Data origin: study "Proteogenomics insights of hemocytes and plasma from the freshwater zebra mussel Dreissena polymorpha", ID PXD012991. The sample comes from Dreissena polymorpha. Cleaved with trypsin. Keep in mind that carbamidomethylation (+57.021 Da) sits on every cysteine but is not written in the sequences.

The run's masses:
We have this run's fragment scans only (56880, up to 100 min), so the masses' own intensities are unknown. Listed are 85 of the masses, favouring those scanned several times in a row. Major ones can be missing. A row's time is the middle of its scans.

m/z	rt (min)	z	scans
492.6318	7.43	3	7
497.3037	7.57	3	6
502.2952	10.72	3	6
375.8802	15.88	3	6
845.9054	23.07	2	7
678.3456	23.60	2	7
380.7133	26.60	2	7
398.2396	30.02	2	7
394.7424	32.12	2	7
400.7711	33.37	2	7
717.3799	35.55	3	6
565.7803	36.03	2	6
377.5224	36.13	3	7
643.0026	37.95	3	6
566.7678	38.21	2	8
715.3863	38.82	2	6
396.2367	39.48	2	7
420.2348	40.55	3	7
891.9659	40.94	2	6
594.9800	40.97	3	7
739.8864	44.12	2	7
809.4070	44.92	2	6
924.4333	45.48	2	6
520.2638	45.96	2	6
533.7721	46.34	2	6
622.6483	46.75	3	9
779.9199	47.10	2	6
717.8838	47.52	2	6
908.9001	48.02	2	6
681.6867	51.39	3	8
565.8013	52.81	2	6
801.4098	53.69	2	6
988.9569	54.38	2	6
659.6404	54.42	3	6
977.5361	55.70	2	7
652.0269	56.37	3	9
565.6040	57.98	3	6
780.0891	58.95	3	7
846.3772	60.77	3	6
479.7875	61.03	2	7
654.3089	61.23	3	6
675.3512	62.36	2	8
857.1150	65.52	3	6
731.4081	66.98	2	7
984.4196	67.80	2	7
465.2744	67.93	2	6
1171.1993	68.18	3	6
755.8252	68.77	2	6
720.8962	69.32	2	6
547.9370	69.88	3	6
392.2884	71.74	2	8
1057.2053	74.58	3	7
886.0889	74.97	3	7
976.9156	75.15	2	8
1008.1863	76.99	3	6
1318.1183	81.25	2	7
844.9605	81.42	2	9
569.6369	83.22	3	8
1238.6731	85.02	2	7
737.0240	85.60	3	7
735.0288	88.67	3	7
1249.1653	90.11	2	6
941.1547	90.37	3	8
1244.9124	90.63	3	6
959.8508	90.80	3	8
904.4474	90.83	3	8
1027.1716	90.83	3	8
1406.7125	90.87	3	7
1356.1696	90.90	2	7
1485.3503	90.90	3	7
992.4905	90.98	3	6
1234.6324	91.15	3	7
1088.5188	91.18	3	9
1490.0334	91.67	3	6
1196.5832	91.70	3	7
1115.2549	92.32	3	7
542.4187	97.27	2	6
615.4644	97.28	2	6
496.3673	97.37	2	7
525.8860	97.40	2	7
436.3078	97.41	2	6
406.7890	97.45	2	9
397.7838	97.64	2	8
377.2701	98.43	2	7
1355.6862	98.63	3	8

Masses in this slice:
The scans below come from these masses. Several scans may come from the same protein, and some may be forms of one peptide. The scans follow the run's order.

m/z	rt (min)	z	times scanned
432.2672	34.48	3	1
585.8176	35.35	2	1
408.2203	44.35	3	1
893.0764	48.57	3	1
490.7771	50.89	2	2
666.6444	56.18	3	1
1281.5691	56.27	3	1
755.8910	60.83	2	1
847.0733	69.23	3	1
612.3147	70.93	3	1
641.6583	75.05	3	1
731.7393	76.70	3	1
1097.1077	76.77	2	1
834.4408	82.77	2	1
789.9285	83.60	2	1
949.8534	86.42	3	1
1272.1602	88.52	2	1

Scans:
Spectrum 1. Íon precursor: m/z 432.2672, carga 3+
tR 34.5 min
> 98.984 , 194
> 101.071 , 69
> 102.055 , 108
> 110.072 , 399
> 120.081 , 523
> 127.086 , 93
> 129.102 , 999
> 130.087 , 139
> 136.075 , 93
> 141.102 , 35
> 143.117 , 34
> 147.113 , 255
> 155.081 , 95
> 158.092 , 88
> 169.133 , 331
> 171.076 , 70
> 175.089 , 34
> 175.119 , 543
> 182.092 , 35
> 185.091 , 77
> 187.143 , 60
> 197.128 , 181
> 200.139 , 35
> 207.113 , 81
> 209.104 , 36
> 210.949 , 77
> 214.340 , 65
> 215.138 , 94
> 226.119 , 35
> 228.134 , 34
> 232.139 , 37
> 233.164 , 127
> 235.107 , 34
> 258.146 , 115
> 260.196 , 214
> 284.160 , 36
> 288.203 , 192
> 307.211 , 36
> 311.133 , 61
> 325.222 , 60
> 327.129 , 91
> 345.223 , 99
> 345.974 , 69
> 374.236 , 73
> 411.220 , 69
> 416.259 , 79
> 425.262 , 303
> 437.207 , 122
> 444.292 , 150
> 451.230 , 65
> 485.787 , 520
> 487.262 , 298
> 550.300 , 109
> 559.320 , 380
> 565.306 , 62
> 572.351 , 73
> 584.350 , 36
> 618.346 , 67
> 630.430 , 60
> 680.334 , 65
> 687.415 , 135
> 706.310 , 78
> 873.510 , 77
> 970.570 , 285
Possible peptides: {"KPVPSVKDVIGR": "secure"}
Source protein: Dihydropyrimidine dehydrogenase [NADP(+)] (DPMN_064055, A0A9D4CCY5)
Annotation: 175.119 y1 | 485.787 y9++ | 559.320 y5 | 970.570 y9 | 444.292 y4 | 687.415 y6 | 345.223 y3 | 158.092 y1-NH3 | 873.510 y8 | 325.222 b3 | 232.139 y2 | 284.160 internal-VPS | 307.211 b3-H2O

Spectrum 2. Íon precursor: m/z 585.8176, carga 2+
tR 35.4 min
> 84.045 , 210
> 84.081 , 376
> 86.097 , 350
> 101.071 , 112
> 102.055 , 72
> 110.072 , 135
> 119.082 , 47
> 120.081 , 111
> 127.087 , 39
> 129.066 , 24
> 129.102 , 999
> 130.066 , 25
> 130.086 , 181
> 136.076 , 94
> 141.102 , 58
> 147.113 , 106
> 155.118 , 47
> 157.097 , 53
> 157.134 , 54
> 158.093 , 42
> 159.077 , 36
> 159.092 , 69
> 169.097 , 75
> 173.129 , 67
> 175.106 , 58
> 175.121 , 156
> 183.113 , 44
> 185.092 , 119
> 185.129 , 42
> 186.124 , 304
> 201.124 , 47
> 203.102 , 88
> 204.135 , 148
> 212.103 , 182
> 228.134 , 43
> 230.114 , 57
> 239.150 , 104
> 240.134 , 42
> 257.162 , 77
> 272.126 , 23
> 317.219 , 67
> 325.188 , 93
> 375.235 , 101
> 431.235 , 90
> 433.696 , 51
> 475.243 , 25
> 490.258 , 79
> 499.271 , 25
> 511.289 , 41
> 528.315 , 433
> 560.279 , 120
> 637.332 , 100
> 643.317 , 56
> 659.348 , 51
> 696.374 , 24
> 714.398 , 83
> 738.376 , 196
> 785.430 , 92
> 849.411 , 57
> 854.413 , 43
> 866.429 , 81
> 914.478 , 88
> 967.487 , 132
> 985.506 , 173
Possible peptides: {"GKAEAWPNIGK": "secure"}
Source protein: Dihydropyrimidine dehydrogenase [NADP(+)] (DPMN_064055, A0A9D4CCY5)
Annotation: 129.102 y1-H2O | 528.315 y5 | 84.081 immonium K-NH3 | 86.097 immonium L/I | 186.124 b2 | 84.045 immonium E-H2O | 130.086 y1-NH3 | 985.506 y9 | 204.135 y2 | 967.487 b9 | 147.113 y1 | 239.150 b3-H2O | 325.188 internal-PNI | 785.430 y7 | 914.478 y8 | 714.398 y6 | 257.162 b3 | 169.097 b2-NH3 | 102.055 immonium E | 159.092 immonium W | 317.219 y3 | 643.317 b6 | 854.413 b8 | 240.134 b3-NH3 | 511.289 y5-NH3 | 475.243 b9-H2O++ | 272.126 internal-AEA

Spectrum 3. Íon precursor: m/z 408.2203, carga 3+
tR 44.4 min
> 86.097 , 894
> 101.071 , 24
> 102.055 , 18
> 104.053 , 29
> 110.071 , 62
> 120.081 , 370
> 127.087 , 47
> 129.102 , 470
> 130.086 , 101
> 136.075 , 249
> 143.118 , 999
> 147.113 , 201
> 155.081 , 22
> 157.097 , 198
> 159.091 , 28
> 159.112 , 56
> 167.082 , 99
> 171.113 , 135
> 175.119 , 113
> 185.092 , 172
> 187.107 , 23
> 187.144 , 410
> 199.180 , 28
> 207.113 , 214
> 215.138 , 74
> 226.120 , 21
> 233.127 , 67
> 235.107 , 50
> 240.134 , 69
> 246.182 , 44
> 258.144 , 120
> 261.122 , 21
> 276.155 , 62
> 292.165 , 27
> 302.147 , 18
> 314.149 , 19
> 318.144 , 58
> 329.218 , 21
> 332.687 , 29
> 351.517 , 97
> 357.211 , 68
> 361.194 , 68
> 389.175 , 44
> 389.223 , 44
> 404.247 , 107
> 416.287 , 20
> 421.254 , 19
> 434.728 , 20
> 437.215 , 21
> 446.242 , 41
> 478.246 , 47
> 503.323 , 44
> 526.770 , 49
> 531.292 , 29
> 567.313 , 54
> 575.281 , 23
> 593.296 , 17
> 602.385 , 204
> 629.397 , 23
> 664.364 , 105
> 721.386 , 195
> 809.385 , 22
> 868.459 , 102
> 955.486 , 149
Possible peptides: {"GLPSFGPYKEK": "secure"}
Source protein: Dihydropyrimidine dehydrogenase [NADP(+)] (DPMN_064055, A0A9D4CCY5)
Annotation: 143.118 a2 | 86.097 immonium L/I | 129.102 y1-H2O | 120.081 immonium F | 136.075 immonium Y | 207.113 internal-SF-CO | 147.113 y1 | 157.097 internal-PS-CO | 721.386 y6 | 185.092 internal-PS | 955.486 y8 | 171.113 b2 | 258.144 y2-H2O | 404.247 y3 | 664.364 y5 | 868.459 y7 | 130.086 y1-NH3 | 167.082 internal-PS-H2O | 351.517 y9+++ | 361.194 y6++ | 233.127 internal-PY-CO | 276.155 y2 | 318.144 internal-GPY | 567.313 y4 | 235.107 internal-SF | 526.770 y9++ | 478.246 y8++ | 127.087 internal-GP-CO | 446.242 internal-GPYK | 332.687 y5++ | 292.165 internal-YK | 155.081 internal-GP | 261.122 internal-PY | 434.728 y7++ | 302.147 internal-FGP | 102.055 immonium E

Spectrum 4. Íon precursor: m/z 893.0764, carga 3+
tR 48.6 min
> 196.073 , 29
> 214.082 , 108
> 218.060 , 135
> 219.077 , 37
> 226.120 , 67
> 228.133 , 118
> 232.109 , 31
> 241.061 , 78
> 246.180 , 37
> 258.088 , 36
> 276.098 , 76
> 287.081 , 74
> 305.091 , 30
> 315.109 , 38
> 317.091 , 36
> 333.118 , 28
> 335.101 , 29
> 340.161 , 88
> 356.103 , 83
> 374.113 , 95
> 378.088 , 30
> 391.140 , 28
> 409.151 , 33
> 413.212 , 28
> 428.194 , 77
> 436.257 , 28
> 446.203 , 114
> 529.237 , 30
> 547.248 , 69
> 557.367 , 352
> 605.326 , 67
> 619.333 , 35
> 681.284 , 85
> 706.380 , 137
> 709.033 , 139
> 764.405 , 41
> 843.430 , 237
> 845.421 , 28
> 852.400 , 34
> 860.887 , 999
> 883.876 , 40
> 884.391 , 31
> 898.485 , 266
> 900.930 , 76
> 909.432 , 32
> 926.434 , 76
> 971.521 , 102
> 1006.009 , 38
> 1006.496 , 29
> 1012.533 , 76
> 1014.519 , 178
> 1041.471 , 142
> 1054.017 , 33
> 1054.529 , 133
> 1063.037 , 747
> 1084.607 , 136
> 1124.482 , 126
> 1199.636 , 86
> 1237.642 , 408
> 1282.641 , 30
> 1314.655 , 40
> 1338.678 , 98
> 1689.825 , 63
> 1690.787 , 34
Possible peptides: {"GCSSCPPLQNNFDDIKHTTLSER via the M+1 peak": "secure"}
Source protein: Dihydropyrimidine dehydrogenase [NADP(+)] (DPMN_064055, A0A9D4CCY5)
Annotation: 1063.037 y18++ | 843.430 y7 | 1014.519 y17++ | 706.380 y6 | 1084.607 y9 | 218.060 b2 | 1054.529 y18-NH3++ | 971.521 y8 | 374.113 b4-H2O | 340.161 internal-HTT | 1199.636 y10 | 900.930 y15-NH3++ | 287.081 b3-H2O | 605.326 y5 | 1689.825 y14 | 1314.655 y11 | 1006.009 y17-NH3++ | 317.091 internal-CSS-H2O | 1054.017 y18-H2O++ | 909.432 y15++ | 305.091 b3 | 335.101 internal-CSS | 413.212 y7-H2O++ | 436.257 internal-PPLQ | 845.421 y14++

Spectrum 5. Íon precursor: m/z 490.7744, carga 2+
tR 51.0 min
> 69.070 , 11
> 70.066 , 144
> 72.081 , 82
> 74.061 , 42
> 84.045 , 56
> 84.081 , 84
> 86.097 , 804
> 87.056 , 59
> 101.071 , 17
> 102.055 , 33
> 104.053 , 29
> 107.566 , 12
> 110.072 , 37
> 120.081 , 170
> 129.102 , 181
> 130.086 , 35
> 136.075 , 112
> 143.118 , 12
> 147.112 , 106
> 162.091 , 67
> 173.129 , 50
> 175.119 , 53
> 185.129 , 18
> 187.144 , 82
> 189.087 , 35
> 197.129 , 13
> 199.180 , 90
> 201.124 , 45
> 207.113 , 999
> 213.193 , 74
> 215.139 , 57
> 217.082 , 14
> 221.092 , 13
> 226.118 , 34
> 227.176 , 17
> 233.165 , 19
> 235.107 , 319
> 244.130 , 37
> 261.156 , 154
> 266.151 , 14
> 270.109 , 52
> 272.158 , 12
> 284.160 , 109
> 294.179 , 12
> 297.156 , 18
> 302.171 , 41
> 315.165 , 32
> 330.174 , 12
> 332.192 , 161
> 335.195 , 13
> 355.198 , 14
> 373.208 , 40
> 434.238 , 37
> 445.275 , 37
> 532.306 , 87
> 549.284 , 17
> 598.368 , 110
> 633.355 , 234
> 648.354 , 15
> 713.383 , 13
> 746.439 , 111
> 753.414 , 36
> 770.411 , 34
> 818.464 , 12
Possible peptides: {"SFITSIANK": "secure"}
Source protein: Dihydropyrimidine dehydrogenase [NADP(+)] (DPMN_064055, A0A9D4CCY5)
Annotation: 207.113 a2 | 86.097 immonium L/I | 235.107 b2 | 633.355 y6 | 129.102 y1-H2O | 120.081 immonium F | 332.192 y3 | 261.156 y2 | 746.439 y7 | 284.160 internal-ITS-H2O | 147.112 y1 | 532.306 y5 | 84.081 immonium K-NH3 | 187.144 internal-IT-CO | 87.056 immonium N | 215.139 internal-IT | 173.129 internal-SI-CO | 201.124 internal-SI | 74.061 immonium T | 302.171 internal-ITS | 373.208 internal-TSIA | 244.130 y2-NH3 | 445.275 y4 | 130.086 y1-NH3 | 189.087 internal-TS | 315.165 y3-NH3 | 185.129 internal-IA | 197.129 internal-IT-H2O | 272.158 internal-SIA

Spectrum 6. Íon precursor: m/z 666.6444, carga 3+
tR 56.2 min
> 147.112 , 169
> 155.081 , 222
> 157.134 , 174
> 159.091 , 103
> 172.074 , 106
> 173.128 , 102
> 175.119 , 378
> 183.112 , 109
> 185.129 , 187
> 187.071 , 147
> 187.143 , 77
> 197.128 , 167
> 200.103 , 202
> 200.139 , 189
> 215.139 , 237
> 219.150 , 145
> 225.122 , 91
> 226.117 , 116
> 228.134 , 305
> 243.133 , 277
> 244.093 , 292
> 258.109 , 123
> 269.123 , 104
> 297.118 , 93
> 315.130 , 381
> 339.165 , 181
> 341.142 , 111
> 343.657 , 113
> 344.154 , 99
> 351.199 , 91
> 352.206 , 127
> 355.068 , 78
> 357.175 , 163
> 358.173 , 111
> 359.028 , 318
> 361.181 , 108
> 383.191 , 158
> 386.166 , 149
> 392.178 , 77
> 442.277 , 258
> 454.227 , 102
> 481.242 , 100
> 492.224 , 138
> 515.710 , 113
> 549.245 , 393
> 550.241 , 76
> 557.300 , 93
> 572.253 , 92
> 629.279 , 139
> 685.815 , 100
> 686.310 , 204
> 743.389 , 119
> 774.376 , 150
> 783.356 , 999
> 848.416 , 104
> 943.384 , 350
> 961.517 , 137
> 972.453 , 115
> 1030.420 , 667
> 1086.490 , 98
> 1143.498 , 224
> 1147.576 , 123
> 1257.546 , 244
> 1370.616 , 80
Possible peptides: {"AGADALELNLSCPHGMGER": "secure"}
Source protein: Dihydropyrimidine dehydrogenase [NADP(+)] (DPMN_064055, A0A9D4CCY5)
Annotation: 783.356 y7 | 1030.420 y9 | 549.245 y5 | 315.130 b4 | 175.119 y1 | 943.384 y8 | 228.134 internal-LN | 244.093 internal-GAD | 243.133 internal-LE | 1257.546 y11 | 215.139 internal-LE-CO | 1143.498 y10 | 686.310 y6 | 200.103 b3 | 200.139 internal-LN-CO | 185.129 internal-AL | 339.165 internal-ELN-H2O | 157.134 internal-AL-CO | 357.175 internal-ELN | 386.166 b5 | 187.071 internal-AD | 629.279 y11++ | 492.224 y4 | 258.109 internal-ADA | 343.657 y6++ | 515.710 y9++ | 358.173 a5 | 361.181 y3 | 685.815 y12++ | 481.242 b6-H2O | 344.154 y3-NH3 | 297.118 b4-H2O | 572.253 y10++ | 225.122 internal-LE-H2O | 1370.616 y12 | 392.178 y7++

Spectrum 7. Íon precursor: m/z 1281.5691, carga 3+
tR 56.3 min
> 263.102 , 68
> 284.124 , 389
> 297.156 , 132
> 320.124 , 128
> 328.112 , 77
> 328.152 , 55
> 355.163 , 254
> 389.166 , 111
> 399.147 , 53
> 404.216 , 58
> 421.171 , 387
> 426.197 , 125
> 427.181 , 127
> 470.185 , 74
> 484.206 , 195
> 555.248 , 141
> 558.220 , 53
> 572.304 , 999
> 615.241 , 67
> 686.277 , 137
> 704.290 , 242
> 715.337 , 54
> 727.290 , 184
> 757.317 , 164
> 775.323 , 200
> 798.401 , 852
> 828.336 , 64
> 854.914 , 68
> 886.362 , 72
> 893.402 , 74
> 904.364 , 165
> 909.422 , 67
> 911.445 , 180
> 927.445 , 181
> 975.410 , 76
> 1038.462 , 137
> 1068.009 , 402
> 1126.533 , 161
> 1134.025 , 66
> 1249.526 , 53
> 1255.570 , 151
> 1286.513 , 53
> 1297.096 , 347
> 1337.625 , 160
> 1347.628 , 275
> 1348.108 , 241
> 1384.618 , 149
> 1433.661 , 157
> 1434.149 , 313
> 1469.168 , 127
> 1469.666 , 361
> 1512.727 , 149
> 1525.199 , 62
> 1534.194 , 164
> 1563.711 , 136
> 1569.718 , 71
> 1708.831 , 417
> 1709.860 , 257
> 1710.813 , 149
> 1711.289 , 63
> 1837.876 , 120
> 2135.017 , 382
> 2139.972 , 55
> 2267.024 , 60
Possible peptides: {"TGFDPDAAEAGDTPTEMPAEEPVKEEAQEPEPAQEK via the M+2 peak": "secure"}
Source protein: Eukaryotic translation initiation factor 2 subunit 2 (DPMN_177393, A0A9D4ED73)
Annotation: 572.304 y5 | 798.401 y7 | 1708.831 y15 | 1068.009 y19++ | 284.124 internal-PDA | 421.171 b4 | 2135.017 y19 | 1469.666 y27++ M+1 | 1297.096 y23++ | 1347.628 y24++ | 355.163 internal-QEP | 704.290 b7 | 775.323 b8 | 484.206 internal-QEPE | 927.445 y8 | 904.364 b9 | 757.317 b8-H2O | 1126.533 y10 | 1433.661 y26++ | 1255.570 y11 | 1384.618 y12 | 1512.727 y13 | 686.277 b7-H2O | 1038.462 y9-NH3 | 297.156 internal-PAQ | 320.124 internal-GFD | 427.181 internal-PAEE | 1469.168 y27++ | 426.197 internal-AQEP | 1837.876 y16 | 328.112 internal-DPD | 975.410 b10 | 886.362 b9-H2O | 854.914 y15++ | 263.102 internal-FD | 909.422 y8-H2O | 615.241 b6-H2O | 1525.199 y28-NH3++ | 404.216 y3 | 328.152 internal-PTE | 399.147 internal-DPDA

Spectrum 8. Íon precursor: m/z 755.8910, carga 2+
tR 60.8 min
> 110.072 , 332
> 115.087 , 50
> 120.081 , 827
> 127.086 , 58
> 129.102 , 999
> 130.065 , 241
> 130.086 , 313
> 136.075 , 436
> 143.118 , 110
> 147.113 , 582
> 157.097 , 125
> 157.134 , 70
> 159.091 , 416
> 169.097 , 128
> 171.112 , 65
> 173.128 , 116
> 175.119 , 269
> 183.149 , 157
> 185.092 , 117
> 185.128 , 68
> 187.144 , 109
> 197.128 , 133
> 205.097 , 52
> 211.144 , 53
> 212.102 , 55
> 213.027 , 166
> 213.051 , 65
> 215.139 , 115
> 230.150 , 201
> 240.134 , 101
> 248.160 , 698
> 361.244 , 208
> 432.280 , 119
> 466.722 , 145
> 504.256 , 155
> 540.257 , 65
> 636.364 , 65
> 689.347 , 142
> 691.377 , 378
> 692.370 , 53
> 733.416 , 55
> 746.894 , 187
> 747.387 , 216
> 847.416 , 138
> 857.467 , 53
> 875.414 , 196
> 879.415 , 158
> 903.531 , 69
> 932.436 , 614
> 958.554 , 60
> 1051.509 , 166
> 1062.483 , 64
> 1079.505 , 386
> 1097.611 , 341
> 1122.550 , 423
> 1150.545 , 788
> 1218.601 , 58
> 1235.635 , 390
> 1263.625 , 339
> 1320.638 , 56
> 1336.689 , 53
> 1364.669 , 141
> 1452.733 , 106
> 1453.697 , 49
Possible peptides: {"RAFEQGWGFALTK": "secure"}
Source protein: Dihydropyrimidine dehydrogenase [NADP(+)] (DPMN_064055, A0A9D4CCY5)
Annotation: 129.102 y1-H2O | 120.081 immonium F | 1150.545 b10 | 248.160 y2 | 932.436 b8 | 147.113 y1 | 1122.550 a10 | 159.091 immonium W | 1235.635 a11 | 1079.505 b9 | 1263.625 b11 | 130.086 y1-NH3 | 747.387 p-NH3++ | 361.244 y3 | 230.150 y2-H2O | 875.414 b7 | 746.894 p-H2O++ | 1051.509 a9 | 504.256 b4 | 466.722 b8++ | 1364.669 b12 | 847.416 a7 | 197.128 internal-LT-H2O | 432.280 y4 | 215.139 internal-LT | 187.144 internal-LT-CO | 157.134 internal-AL-CO | 185.128 internal-AL | 540.257 b9++ | 1062.483 b9-NH3 | 205.097 internal-GF

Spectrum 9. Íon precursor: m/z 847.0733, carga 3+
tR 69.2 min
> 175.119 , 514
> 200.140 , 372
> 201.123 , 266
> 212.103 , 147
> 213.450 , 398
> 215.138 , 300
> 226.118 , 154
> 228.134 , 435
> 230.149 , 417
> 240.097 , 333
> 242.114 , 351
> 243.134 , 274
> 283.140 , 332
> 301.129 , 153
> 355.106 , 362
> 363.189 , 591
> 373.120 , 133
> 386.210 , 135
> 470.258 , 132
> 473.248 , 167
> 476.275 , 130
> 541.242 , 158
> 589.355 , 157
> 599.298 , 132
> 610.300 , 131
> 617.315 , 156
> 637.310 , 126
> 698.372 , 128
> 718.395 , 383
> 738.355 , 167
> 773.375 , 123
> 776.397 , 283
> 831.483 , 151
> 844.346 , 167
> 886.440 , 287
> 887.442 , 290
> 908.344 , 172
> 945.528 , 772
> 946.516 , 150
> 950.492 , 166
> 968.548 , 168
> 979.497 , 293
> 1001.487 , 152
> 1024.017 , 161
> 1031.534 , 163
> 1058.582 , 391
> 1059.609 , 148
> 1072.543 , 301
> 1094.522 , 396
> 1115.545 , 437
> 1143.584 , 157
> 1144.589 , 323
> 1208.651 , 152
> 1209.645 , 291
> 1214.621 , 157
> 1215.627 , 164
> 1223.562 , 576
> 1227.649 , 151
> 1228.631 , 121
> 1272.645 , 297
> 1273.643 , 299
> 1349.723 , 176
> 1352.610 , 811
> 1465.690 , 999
Possible peptides: {"GTTSGHM[Oxidation]YGPGQGSFLNIELISEK": "probable"}
Source protein: Dihydropyrimidine dehydrogenase [NADP(+)] (DPMN_064055, A0A9D4CCY5)
Annotation: 945.528 y8 | 363.189 y3 | 718.395 y6 | 242.114 b3-H2O | 1349.723 y12 | 908.344 b9 | 541.242 b6 | 589.355 y5 | 831.483 y7 | 476.275 y4
Probable second peptide in the scan: TKLEEDQLTEWFR (2+), giving 175.119 y1 | 230.149 b2 | 637.310 y4 | 738.355 y5 | 979.497 y7 | 1094.522 y8 | 1352.610 y10 | 1465.690 y11

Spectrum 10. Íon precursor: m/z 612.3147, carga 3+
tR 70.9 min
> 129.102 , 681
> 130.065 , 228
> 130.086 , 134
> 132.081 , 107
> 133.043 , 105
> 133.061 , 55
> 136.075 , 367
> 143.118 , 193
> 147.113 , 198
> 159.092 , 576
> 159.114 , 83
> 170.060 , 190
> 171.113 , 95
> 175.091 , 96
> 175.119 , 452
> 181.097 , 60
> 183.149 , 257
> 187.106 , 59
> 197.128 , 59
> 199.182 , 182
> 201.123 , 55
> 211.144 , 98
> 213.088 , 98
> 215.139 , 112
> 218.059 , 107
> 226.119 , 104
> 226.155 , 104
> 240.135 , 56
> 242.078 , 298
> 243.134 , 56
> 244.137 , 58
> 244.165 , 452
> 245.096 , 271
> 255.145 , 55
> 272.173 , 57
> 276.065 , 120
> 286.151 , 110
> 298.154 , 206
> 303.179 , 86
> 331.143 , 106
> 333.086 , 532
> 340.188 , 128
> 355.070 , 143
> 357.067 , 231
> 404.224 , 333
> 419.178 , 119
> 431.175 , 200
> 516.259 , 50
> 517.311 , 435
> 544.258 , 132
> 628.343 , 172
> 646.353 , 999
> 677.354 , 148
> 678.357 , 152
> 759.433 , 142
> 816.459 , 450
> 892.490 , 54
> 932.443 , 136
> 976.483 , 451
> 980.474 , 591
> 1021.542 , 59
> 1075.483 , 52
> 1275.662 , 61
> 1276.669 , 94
Possible peptides: unassigned

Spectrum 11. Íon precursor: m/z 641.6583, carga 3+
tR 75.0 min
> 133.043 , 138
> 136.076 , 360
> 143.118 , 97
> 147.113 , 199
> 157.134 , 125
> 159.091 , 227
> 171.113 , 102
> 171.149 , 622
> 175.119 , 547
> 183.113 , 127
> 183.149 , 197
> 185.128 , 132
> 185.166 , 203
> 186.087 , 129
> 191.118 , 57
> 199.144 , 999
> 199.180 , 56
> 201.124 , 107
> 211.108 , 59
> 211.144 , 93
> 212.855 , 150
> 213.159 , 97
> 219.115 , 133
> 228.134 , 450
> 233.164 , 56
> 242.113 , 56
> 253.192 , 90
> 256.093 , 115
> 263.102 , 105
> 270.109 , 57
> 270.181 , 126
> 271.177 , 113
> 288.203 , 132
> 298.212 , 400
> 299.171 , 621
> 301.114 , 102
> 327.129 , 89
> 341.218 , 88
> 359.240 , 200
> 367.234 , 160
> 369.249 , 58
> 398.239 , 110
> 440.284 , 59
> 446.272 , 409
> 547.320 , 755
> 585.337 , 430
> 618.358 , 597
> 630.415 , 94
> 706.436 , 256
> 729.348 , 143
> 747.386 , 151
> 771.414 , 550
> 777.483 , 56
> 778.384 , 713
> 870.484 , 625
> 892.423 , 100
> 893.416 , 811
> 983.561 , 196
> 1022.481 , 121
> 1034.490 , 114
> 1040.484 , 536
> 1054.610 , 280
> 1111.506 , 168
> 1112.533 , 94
Possible peptides: {"VVVLGAGDTAFDCATSALR": "secure"}
Source protein: Dihydropyrimidine dehydrogenase [NADP(+)] (DPMN_064055, A0A9D4CCY5)
Annotation: 199.144 b2 | 893.416 y8 | 547.320 y5 | 778.384 y7 | 171.149 a2 | 299.171 internal-LGAG | 618.358 y6 | 175.119 y1 | 1040.484 y9 | 446.272 y4 | 298.212 b3 | 185.166 internal-VL-CO | 359.240 y3 | 133.043 immonium C(cam) | 219.115 internal-AF | 288.203 y2 | 185.128 internal-AL | 186.087 internal-GAG | 270.181 internal-VLG | 157.134 internal-AL-CO | 1022.481 y9-H2O | 271.177 y2-NH3 | 263.102 internal-FD | 301.114 internal-GAGD | 171.113 internal-LG | 143.118 internal-LG-CO | 213.159 internal-VL | 341.218 internal-VLGA | 369.249 internal-VVLG | 191.118 internal-AF-CO

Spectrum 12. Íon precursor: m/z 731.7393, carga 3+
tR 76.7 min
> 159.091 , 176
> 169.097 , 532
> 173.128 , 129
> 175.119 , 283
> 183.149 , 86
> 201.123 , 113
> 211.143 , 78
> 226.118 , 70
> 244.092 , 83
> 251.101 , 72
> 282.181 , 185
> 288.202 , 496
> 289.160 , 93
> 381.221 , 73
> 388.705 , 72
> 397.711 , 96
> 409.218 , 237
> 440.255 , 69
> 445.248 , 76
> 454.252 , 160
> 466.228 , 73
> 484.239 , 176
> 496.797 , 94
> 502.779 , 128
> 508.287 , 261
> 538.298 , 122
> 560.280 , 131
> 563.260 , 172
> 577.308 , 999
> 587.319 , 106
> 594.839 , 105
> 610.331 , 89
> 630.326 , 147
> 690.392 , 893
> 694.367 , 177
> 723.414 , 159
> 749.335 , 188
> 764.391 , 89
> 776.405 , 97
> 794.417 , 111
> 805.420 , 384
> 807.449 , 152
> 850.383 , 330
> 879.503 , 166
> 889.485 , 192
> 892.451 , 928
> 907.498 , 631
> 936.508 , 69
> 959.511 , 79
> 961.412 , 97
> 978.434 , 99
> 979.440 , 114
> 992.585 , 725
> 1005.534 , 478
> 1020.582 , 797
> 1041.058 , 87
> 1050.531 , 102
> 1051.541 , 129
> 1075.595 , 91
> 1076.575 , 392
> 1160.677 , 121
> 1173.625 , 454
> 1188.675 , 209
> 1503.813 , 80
Possible peptides: {"IPQIRDPSLPALSDLPASFR": "secure"}
Source protein: Dihydropyrimidine dehydrogenase [NADP(+)] (DPMN_064055, A0A9D4CCY5)
Annotation: 577.308 y5 | 892.451 y8 | 690.392 y6 | 1020.582 b9 | 992.585 a9 | 907.498 b8 | 169.097 internal-PA | 1005.534 y9 | 1173.625 y11 | 1076.575 y10 | 805.420 y7 | 175.119 y1 | 409.218 y3 | 1188.675 b11 | 889.485 b8-H2O | 282.181 internal-LPA | 484.239 internal-PALSD | 879.503 a8 | 454.252 b8++ | 723.414 b6 | 560.280 y5-NH3 | 1160.677 a11 | 587.319 y11++ | 594.839 b11++ | 289.160 y5++ | 610.331 internal-PQIRD | 183.149 a2 | 1503.813 b14 | 211.143 b2 | 445.248 b8-H2O++ | 226.118 internal-PQ | 936.508 b18++
Probable second peptide in the scan: SLAHVWLQDYQTWCDLR (3+), giving 201.123 b2 | 288.202 y2 | 508.287 b5 | 563.260 y4 | 694.367 b6 | 749.335 y5 | 807.449 b7 | 850.383 y6 | 1050.531 b9

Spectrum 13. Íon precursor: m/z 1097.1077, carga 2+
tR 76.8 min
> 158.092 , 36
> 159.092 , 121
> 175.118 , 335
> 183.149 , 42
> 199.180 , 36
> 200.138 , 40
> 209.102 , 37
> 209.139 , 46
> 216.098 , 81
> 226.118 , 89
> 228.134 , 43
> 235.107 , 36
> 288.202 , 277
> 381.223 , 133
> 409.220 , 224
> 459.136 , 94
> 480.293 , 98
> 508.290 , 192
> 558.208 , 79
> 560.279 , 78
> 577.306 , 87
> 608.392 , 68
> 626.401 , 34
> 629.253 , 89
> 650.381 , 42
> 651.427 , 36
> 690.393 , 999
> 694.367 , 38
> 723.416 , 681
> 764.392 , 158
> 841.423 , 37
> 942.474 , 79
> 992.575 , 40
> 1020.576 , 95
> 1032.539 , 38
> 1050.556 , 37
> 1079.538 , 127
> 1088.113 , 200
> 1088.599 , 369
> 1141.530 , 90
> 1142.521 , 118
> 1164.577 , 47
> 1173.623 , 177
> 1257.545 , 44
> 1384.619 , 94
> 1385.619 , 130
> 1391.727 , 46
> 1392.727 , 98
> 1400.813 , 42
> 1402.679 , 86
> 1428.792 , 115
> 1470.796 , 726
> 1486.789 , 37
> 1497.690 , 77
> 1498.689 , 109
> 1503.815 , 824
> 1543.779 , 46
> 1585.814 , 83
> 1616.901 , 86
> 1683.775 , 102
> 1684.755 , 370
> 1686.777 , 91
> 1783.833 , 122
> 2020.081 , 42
Same neutral mass as scan 12, at another charge and at about the same time. Shared peaks include that scan's b6, b9, b14, y1, y3, y5, y6 and y11.
Possible peptides: {"IPQIRDPSLPALSDLPASFR": "probable"}
Source protein: Dihydropyrimidine dehydrogenase [NADP(+)] (DPMN_064055, A0A9D4CCY5)
Annotation: 690.393 y6 | 1503.815 b14 | 1470.796 y14 | 723.416 b6 | 1088.599 p-NH3++ | 175.118 y1 | 409.220 y3 | 1088.113 p-H2O++ | 1173.623 y11 | 1020.576 b9 | 226.118 internal-PQ | 577.306 y5 | 1616.901 b15 | 1585.814 y15 | 560.279 y5-NH3 | 608.392 b5 | 183.149 a2 | 1486.789 b14-NH3 | 235.107 internal-SF | 158.092 y1-NH3

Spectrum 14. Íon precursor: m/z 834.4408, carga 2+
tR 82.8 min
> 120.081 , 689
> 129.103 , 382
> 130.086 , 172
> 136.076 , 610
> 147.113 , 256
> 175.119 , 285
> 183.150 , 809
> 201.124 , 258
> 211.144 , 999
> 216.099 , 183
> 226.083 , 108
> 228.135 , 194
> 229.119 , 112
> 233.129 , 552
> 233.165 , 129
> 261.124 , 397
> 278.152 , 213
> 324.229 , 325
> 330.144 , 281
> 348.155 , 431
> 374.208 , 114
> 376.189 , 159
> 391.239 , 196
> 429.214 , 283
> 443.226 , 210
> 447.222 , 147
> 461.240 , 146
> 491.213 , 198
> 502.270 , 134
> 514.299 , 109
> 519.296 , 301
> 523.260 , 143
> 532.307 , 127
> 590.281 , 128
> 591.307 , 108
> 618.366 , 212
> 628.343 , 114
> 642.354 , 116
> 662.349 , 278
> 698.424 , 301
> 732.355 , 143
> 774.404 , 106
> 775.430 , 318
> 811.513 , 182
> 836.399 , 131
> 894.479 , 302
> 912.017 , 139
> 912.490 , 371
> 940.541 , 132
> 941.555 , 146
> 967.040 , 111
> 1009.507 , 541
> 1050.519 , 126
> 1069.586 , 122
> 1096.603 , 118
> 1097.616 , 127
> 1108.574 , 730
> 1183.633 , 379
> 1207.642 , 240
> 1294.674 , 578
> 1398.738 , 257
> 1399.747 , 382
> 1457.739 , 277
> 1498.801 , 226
Possible peptides: {"LPYSVVDFEVQLMK": "secure"}
Source protein: Dihydropyrimidine dehydrogenase [NADP(+)] (DPMN_064055, A0A9D4CCY5)
Annotation: 211.144 b2 | 183.150 a2 | 1108.574 y9 | 120.081 immonium F | 136.076 immonium Y | 1294.674 y11 | 1009.507 y8 | 348.155 internal-PYS | 261.124 y2-NH3 | 129.103 y1-H2O | 894.479 y7 | 519.296 y4 | 330.144 internal-PYS-H2O | 1457.739 y12 | 201.124 internal-EV-CO | 147.113 y1 | 1207.642 y10 | 278.152 y2 | 618.366 y5 | 443.226 b4-H2O | 491.213 internal-VDFE | 391.239 y3 | 228.135 internal-VQ | 130.086 y1-NH3 | 376.189 internal-FEV | 447.222 internal-PYSV | 461.240 b4 | 502.270 y4-NH3 | 1050.519 b9 | 374.208 b3 | 229.119 internal-EV | 774.404 b7

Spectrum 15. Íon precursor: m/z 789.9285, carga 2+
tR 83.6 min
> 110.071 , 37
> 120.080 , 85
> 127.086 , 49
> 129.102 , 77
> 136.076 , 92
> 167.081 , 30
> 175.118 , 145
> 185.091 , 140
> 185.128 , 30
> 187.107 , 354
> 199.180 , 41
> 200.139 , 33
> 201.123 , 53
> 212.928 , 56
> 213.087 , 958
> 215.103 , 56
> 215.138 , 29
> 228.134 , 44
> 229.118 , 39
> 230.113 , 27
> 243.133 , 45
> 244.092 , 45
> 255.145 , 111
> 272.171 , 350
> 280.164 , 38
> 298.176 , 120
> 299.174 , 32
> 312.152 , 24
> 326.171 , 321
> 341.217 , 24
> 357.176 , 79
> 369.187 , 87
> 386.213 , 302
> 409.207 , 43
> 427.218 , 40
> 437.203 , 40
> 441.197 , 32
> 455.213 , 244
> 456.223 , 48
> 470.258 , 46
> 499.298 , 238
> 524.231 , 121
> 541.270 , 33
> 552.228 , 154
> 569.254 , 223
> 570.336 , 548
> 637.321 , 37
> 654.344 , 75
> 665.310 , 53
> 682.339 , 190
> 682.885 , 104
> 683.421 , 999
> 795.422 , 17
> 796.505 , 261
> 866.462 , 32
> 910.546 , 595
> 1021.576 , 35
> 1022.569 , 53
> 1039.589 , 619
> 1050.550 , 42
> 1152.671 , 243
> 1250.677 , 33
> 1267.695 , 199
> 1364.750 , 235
Possible peptides: {"DVPDIENILALNPR": "secure"}
Source protein: Dihydropyrimidine dehydrogenase [NADP(+)] (DPMN_064055, A0A9D4CCY5)
Annotation: 683.421 y6 | 213.087 internal-PD | 1039.589 y9 | 910.546 y8 | 570.336 y5 | 187.107 a2 | 272.171 y2 | 326.171 internal-PDI | 386.213 y3 | 796.505 y7 | 455.213 internal-PDIE | 1152.671 y10 | 499.298 y4 | 1364.750 y12 | 569.254 internal-PDIEN | 1267.695 y11 | 682.339 internal-PDIENI | 175.118 y1 | 185.091 internal-PD-CO | 255.145 y2-NH3 | 682.885 y12++ | 369.187 y3-NH3 | 357.176 internal-IEN | 215.103 b2 | 201.123 internal-DI-CO | 1022.569 y9-NH3 | 470.258 internal-IENI | 244.092 internal-EN | 243.133 internal-IE | 228.134 internal-NI | 229.118 internal-DI | 1021.576 y9-H2O | 1250.677 y11-NH3 | 200.139 internal-NI-CO | 299.174 internal-ALN | 185.128 internal-LA | 215.138 internal-IE-CO | 341.217 internal-NIL | 312.152 b3

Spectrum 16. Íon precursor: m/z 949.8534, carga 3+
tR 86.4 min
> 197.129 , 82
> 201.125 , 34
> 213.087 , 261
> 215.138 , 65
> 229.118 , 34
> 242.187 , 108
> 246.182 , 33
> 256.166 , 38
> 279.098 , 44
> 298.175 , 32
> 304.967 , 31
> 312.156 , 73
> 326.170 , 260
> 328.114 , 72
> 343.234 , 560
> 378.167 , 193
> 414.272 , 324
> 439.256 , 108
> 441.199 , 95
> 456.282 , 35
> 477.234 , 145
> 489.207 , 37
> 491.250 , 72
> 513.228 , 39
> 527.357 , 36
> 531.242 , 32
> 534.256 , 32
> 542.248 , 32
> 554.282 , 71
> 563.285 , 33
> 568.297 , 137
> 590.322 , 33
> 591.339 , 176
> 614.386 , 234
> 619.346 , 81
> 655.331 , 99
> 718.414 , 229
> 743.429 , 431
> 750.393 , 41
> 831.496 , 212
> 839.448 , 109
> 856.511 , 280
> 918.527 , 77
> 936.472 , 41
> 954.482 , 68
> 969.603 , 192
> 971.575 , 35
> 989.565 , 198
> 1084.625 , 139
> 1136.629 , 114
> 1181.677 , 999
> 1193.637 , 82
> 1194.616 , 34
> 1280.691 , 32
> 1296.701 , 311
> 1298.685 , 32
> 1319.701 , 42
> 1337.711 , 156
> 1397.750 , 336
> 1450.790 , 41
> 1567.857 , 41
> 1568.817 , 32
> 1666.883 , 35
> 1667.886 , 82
Possible peptides: {"LKVDYVISAFGSGLTDPDLIESLAPVK": "secure"}
Source protein: Dihydropyrimidine dehydrogenase [NADP(+)] (DPMN_064055, A0A9D4CCY5)
Annotation: 1181.677 y11 | 343.234 y3 | 743.429 y7 | 1397.750 y13 | 414.272 y4 | 1296.701 y12 | 856.511 y8 | 213.087 internal-DP | 326.170 internal-PDL | 614.386 y6 | 718.414 b6 | 831.496 b7 | 989.565 b9 | 378.167 internal-VDY | 969.603 y9 | 591.339 y11++ | 1337.711 b13 | 477.234 internal-VDYV | 1084.625 y10 | 568.297 internal-PDLIE | 1136.629 b10 | 439.256 b4-NH3 | 242.187 b2 | 655.331 internal-PDLIES | 441.199 internal-DPDL | 197.129 internal-PV | 619.346 b5 | 918.527 b8 | 491.250 internal-DYVI | 328.114 internal-DPD | 215.138 internal-LT | 279.098 internal-DY | 1319.701 b13-H2O | 1567.857 y15 | 1450.790 b14 | 527.357 y5 | 1666.883 b16 | 456.282 b4 | 201.125 internal-IS | 229.118 internal-DL | 246.182 y2 | 1280.691 b12

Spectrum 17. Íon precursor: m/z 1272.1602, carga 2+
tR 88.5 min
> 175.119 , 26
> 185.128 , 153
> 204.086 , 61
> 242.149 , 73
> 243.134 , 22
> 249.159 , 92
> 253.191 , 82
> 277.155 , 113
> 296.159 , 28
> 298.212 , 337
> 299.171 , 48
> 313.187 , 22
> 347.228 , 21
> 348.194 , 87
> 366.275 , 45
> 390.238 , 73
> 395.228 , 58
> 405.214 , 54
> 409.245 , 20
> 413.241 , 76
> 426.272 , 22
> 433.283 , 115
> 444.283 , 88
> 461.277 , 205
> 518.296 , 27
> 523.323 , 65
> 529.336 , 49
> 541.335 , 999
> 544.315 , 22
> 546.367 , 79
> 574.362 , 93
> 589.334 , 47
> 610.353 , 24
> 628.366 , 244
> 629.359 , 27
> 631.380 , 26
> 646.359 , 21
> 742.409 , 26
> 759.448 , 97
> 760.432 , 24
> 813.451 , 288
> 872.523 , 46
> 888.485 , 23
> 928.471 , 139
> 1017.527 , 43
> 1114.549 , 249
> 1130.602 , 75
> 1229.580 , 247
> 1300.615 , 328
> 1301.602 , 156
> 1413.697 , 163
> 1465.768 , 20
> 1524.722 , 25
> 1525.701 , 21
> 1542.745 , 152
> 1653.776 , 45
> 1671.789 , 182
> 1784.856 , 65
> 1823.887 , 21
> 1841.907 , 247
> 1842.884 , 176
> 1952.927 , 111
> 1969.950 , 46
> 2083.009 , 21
Possible peptides: {"ALLYIQGLEELADWDGQSPPTVK": "secure"}
Source protein: Dihydropyrimidine dehydrogenase [NADP(+)] (DPMN_064055, A0A9D4CCY5)
Annotation: 541.335 y5 | 298.212 b3 | 1300.615 y12 | 813.451 y8 | 1114.549 y10 | 1841.907 y17 | 1229.580 y11 | 628.366 y6 | 461.277 b4 | 1671.789 y15 | 1413.697 y13 | 185.128 b2 | 1542.745 y14 | 928.471 y9 | 433.283 a4 | 277.155 internal-LY | 1952.927 y18-NH3 | 759.448 b7 | 574.362 b5 | 249.159 internal-LY-CO | 444.283 y4 | 546.367 a5 | 1130.602 b10 | 242.149 internal-IQ | 390.238 internal-LLY | 523.323 y5-H2O | 1784.856 y16 | 395.228 internal-PPTV | 405.214 internal-YIQ | 299.171 internal-IQG | 1969.950 y18 | 872.523 b8 | 1653.776 y15-H2O | 296.159 internal-PPT | 518.296 internal-LYIQ | 742.409 b7-NH3 | 1524.722 y14-H2O | 610.353 y6-H2O | 243.134 internal-LE | 426.272 y4-H2O | 1525.701 y14-NH3 | 2083.009 y19 | 1823.887 y17-H2O | 347.228 y3

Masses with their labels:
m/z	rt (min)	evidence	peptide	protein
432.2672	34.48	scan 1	KPVPSVKDVIGR	Dihydropyrimidine dehydrogenase [NADP(+)] (A0A9D4CCY5)
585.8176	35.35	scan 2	GKAEAWPNIGK	Dihydropyrimidine dehydrogenase [NADP(+)] (A0A9D4CCY5)
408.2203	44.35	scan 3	GLPSFGPYKEK	Dihydropyrimidine dehydrogenase [NADP(+)] (A0A9D4CCY5)
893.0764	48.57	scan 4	GCSSCPPLQNNFDDIKHTTLSER via the M+1 peak	Dihydropyrimidine dehydrogenase [NADP(+)] (A0A9D4CCY5)
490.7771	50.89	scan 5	SFITSIANK	Dihydropyrimidine dehydrogenase [NADP(+)] (A0A9D4CCY5)
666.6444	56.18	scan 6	AGADALELNLSCPHGMGER	Dihydropyrimidine dehydrogenase [NADP(+)] (A0A9D4CCY5)
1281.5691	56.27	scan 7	TGFDPDAAEAGDTPTEMPAEEPVKEEAQEPEPAQEK via the M+2 peak	Eukaryotic translation initiation factor 2 subunit 2 (A0A9D4ED73)
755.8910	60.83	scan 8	RAFEQGWGFALTK	Dihydropyrimidine dehydrogenase [NADP(+)] (A0A9D4CCY5)
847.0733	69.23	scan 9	GTTSGHM[Oxidation]YGPGQGSFLNIELISEK	Dihydropyrimidine dehydrogenase [NADP(+)] (A0A9D4CCY5)
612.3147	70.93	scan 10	no label	-
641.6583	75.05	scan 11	VVVLGAGDTAFDCATSALR	Dihydropyrimidine dehydrogenase [NADP(+)] (A0A9D4CCY5)
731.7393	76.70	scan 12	IPQIRDPSLPALSDLPASFR	Dihydropyrimidine dehydrogenase [NADP(+)] (A0A9D4CCY5)
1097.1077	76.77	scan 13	IPQIRDPSLPALSDLPASFR	Dihydropyrimidine dehydrogenase [NADP(+)] (A0A9D4CCY5)
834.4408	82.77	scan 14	LPYSVVDFEVQLMK	Dihydropyrimidine dehydrogenase [NADP(+)] (A0A9D4CCY5)
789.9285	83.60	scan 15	DVPDIENILALNPR	Dihydropyrimidine dehydrogenase [NADP(+)] (A0A9D4CCY5)
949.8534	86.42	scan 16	LKVDYVISAFGSGLTDPDLIESLAPVK	Dihydropyrimidine dehydrogenase [NADP(+)] (A0A9D4CCY5)
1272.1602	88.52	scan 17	ALLYIQGLEELADWDGQSPPTVK	Dihydropyrimidine dehydrogenase [NADP(+)] (A0A9D4CCY5)

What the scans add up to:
- Scans 1, 2, 3, 4, 5, 6, 8, 9, 11, 12, 13, 14, 15, 16 and 17: 14 peptides of Dihydropyrimidine dehydrogenase [NADP(+)] (DPMN_064055, A0A9D4CCY5). These scans cover residues 8-21, 48-70, 99-107, 168-187, 236-249, 335-353, 429-455, 562-574, 593-616, 660-678, 746-756, 836-858, 875-885 and 917-928 of its 1033 residues.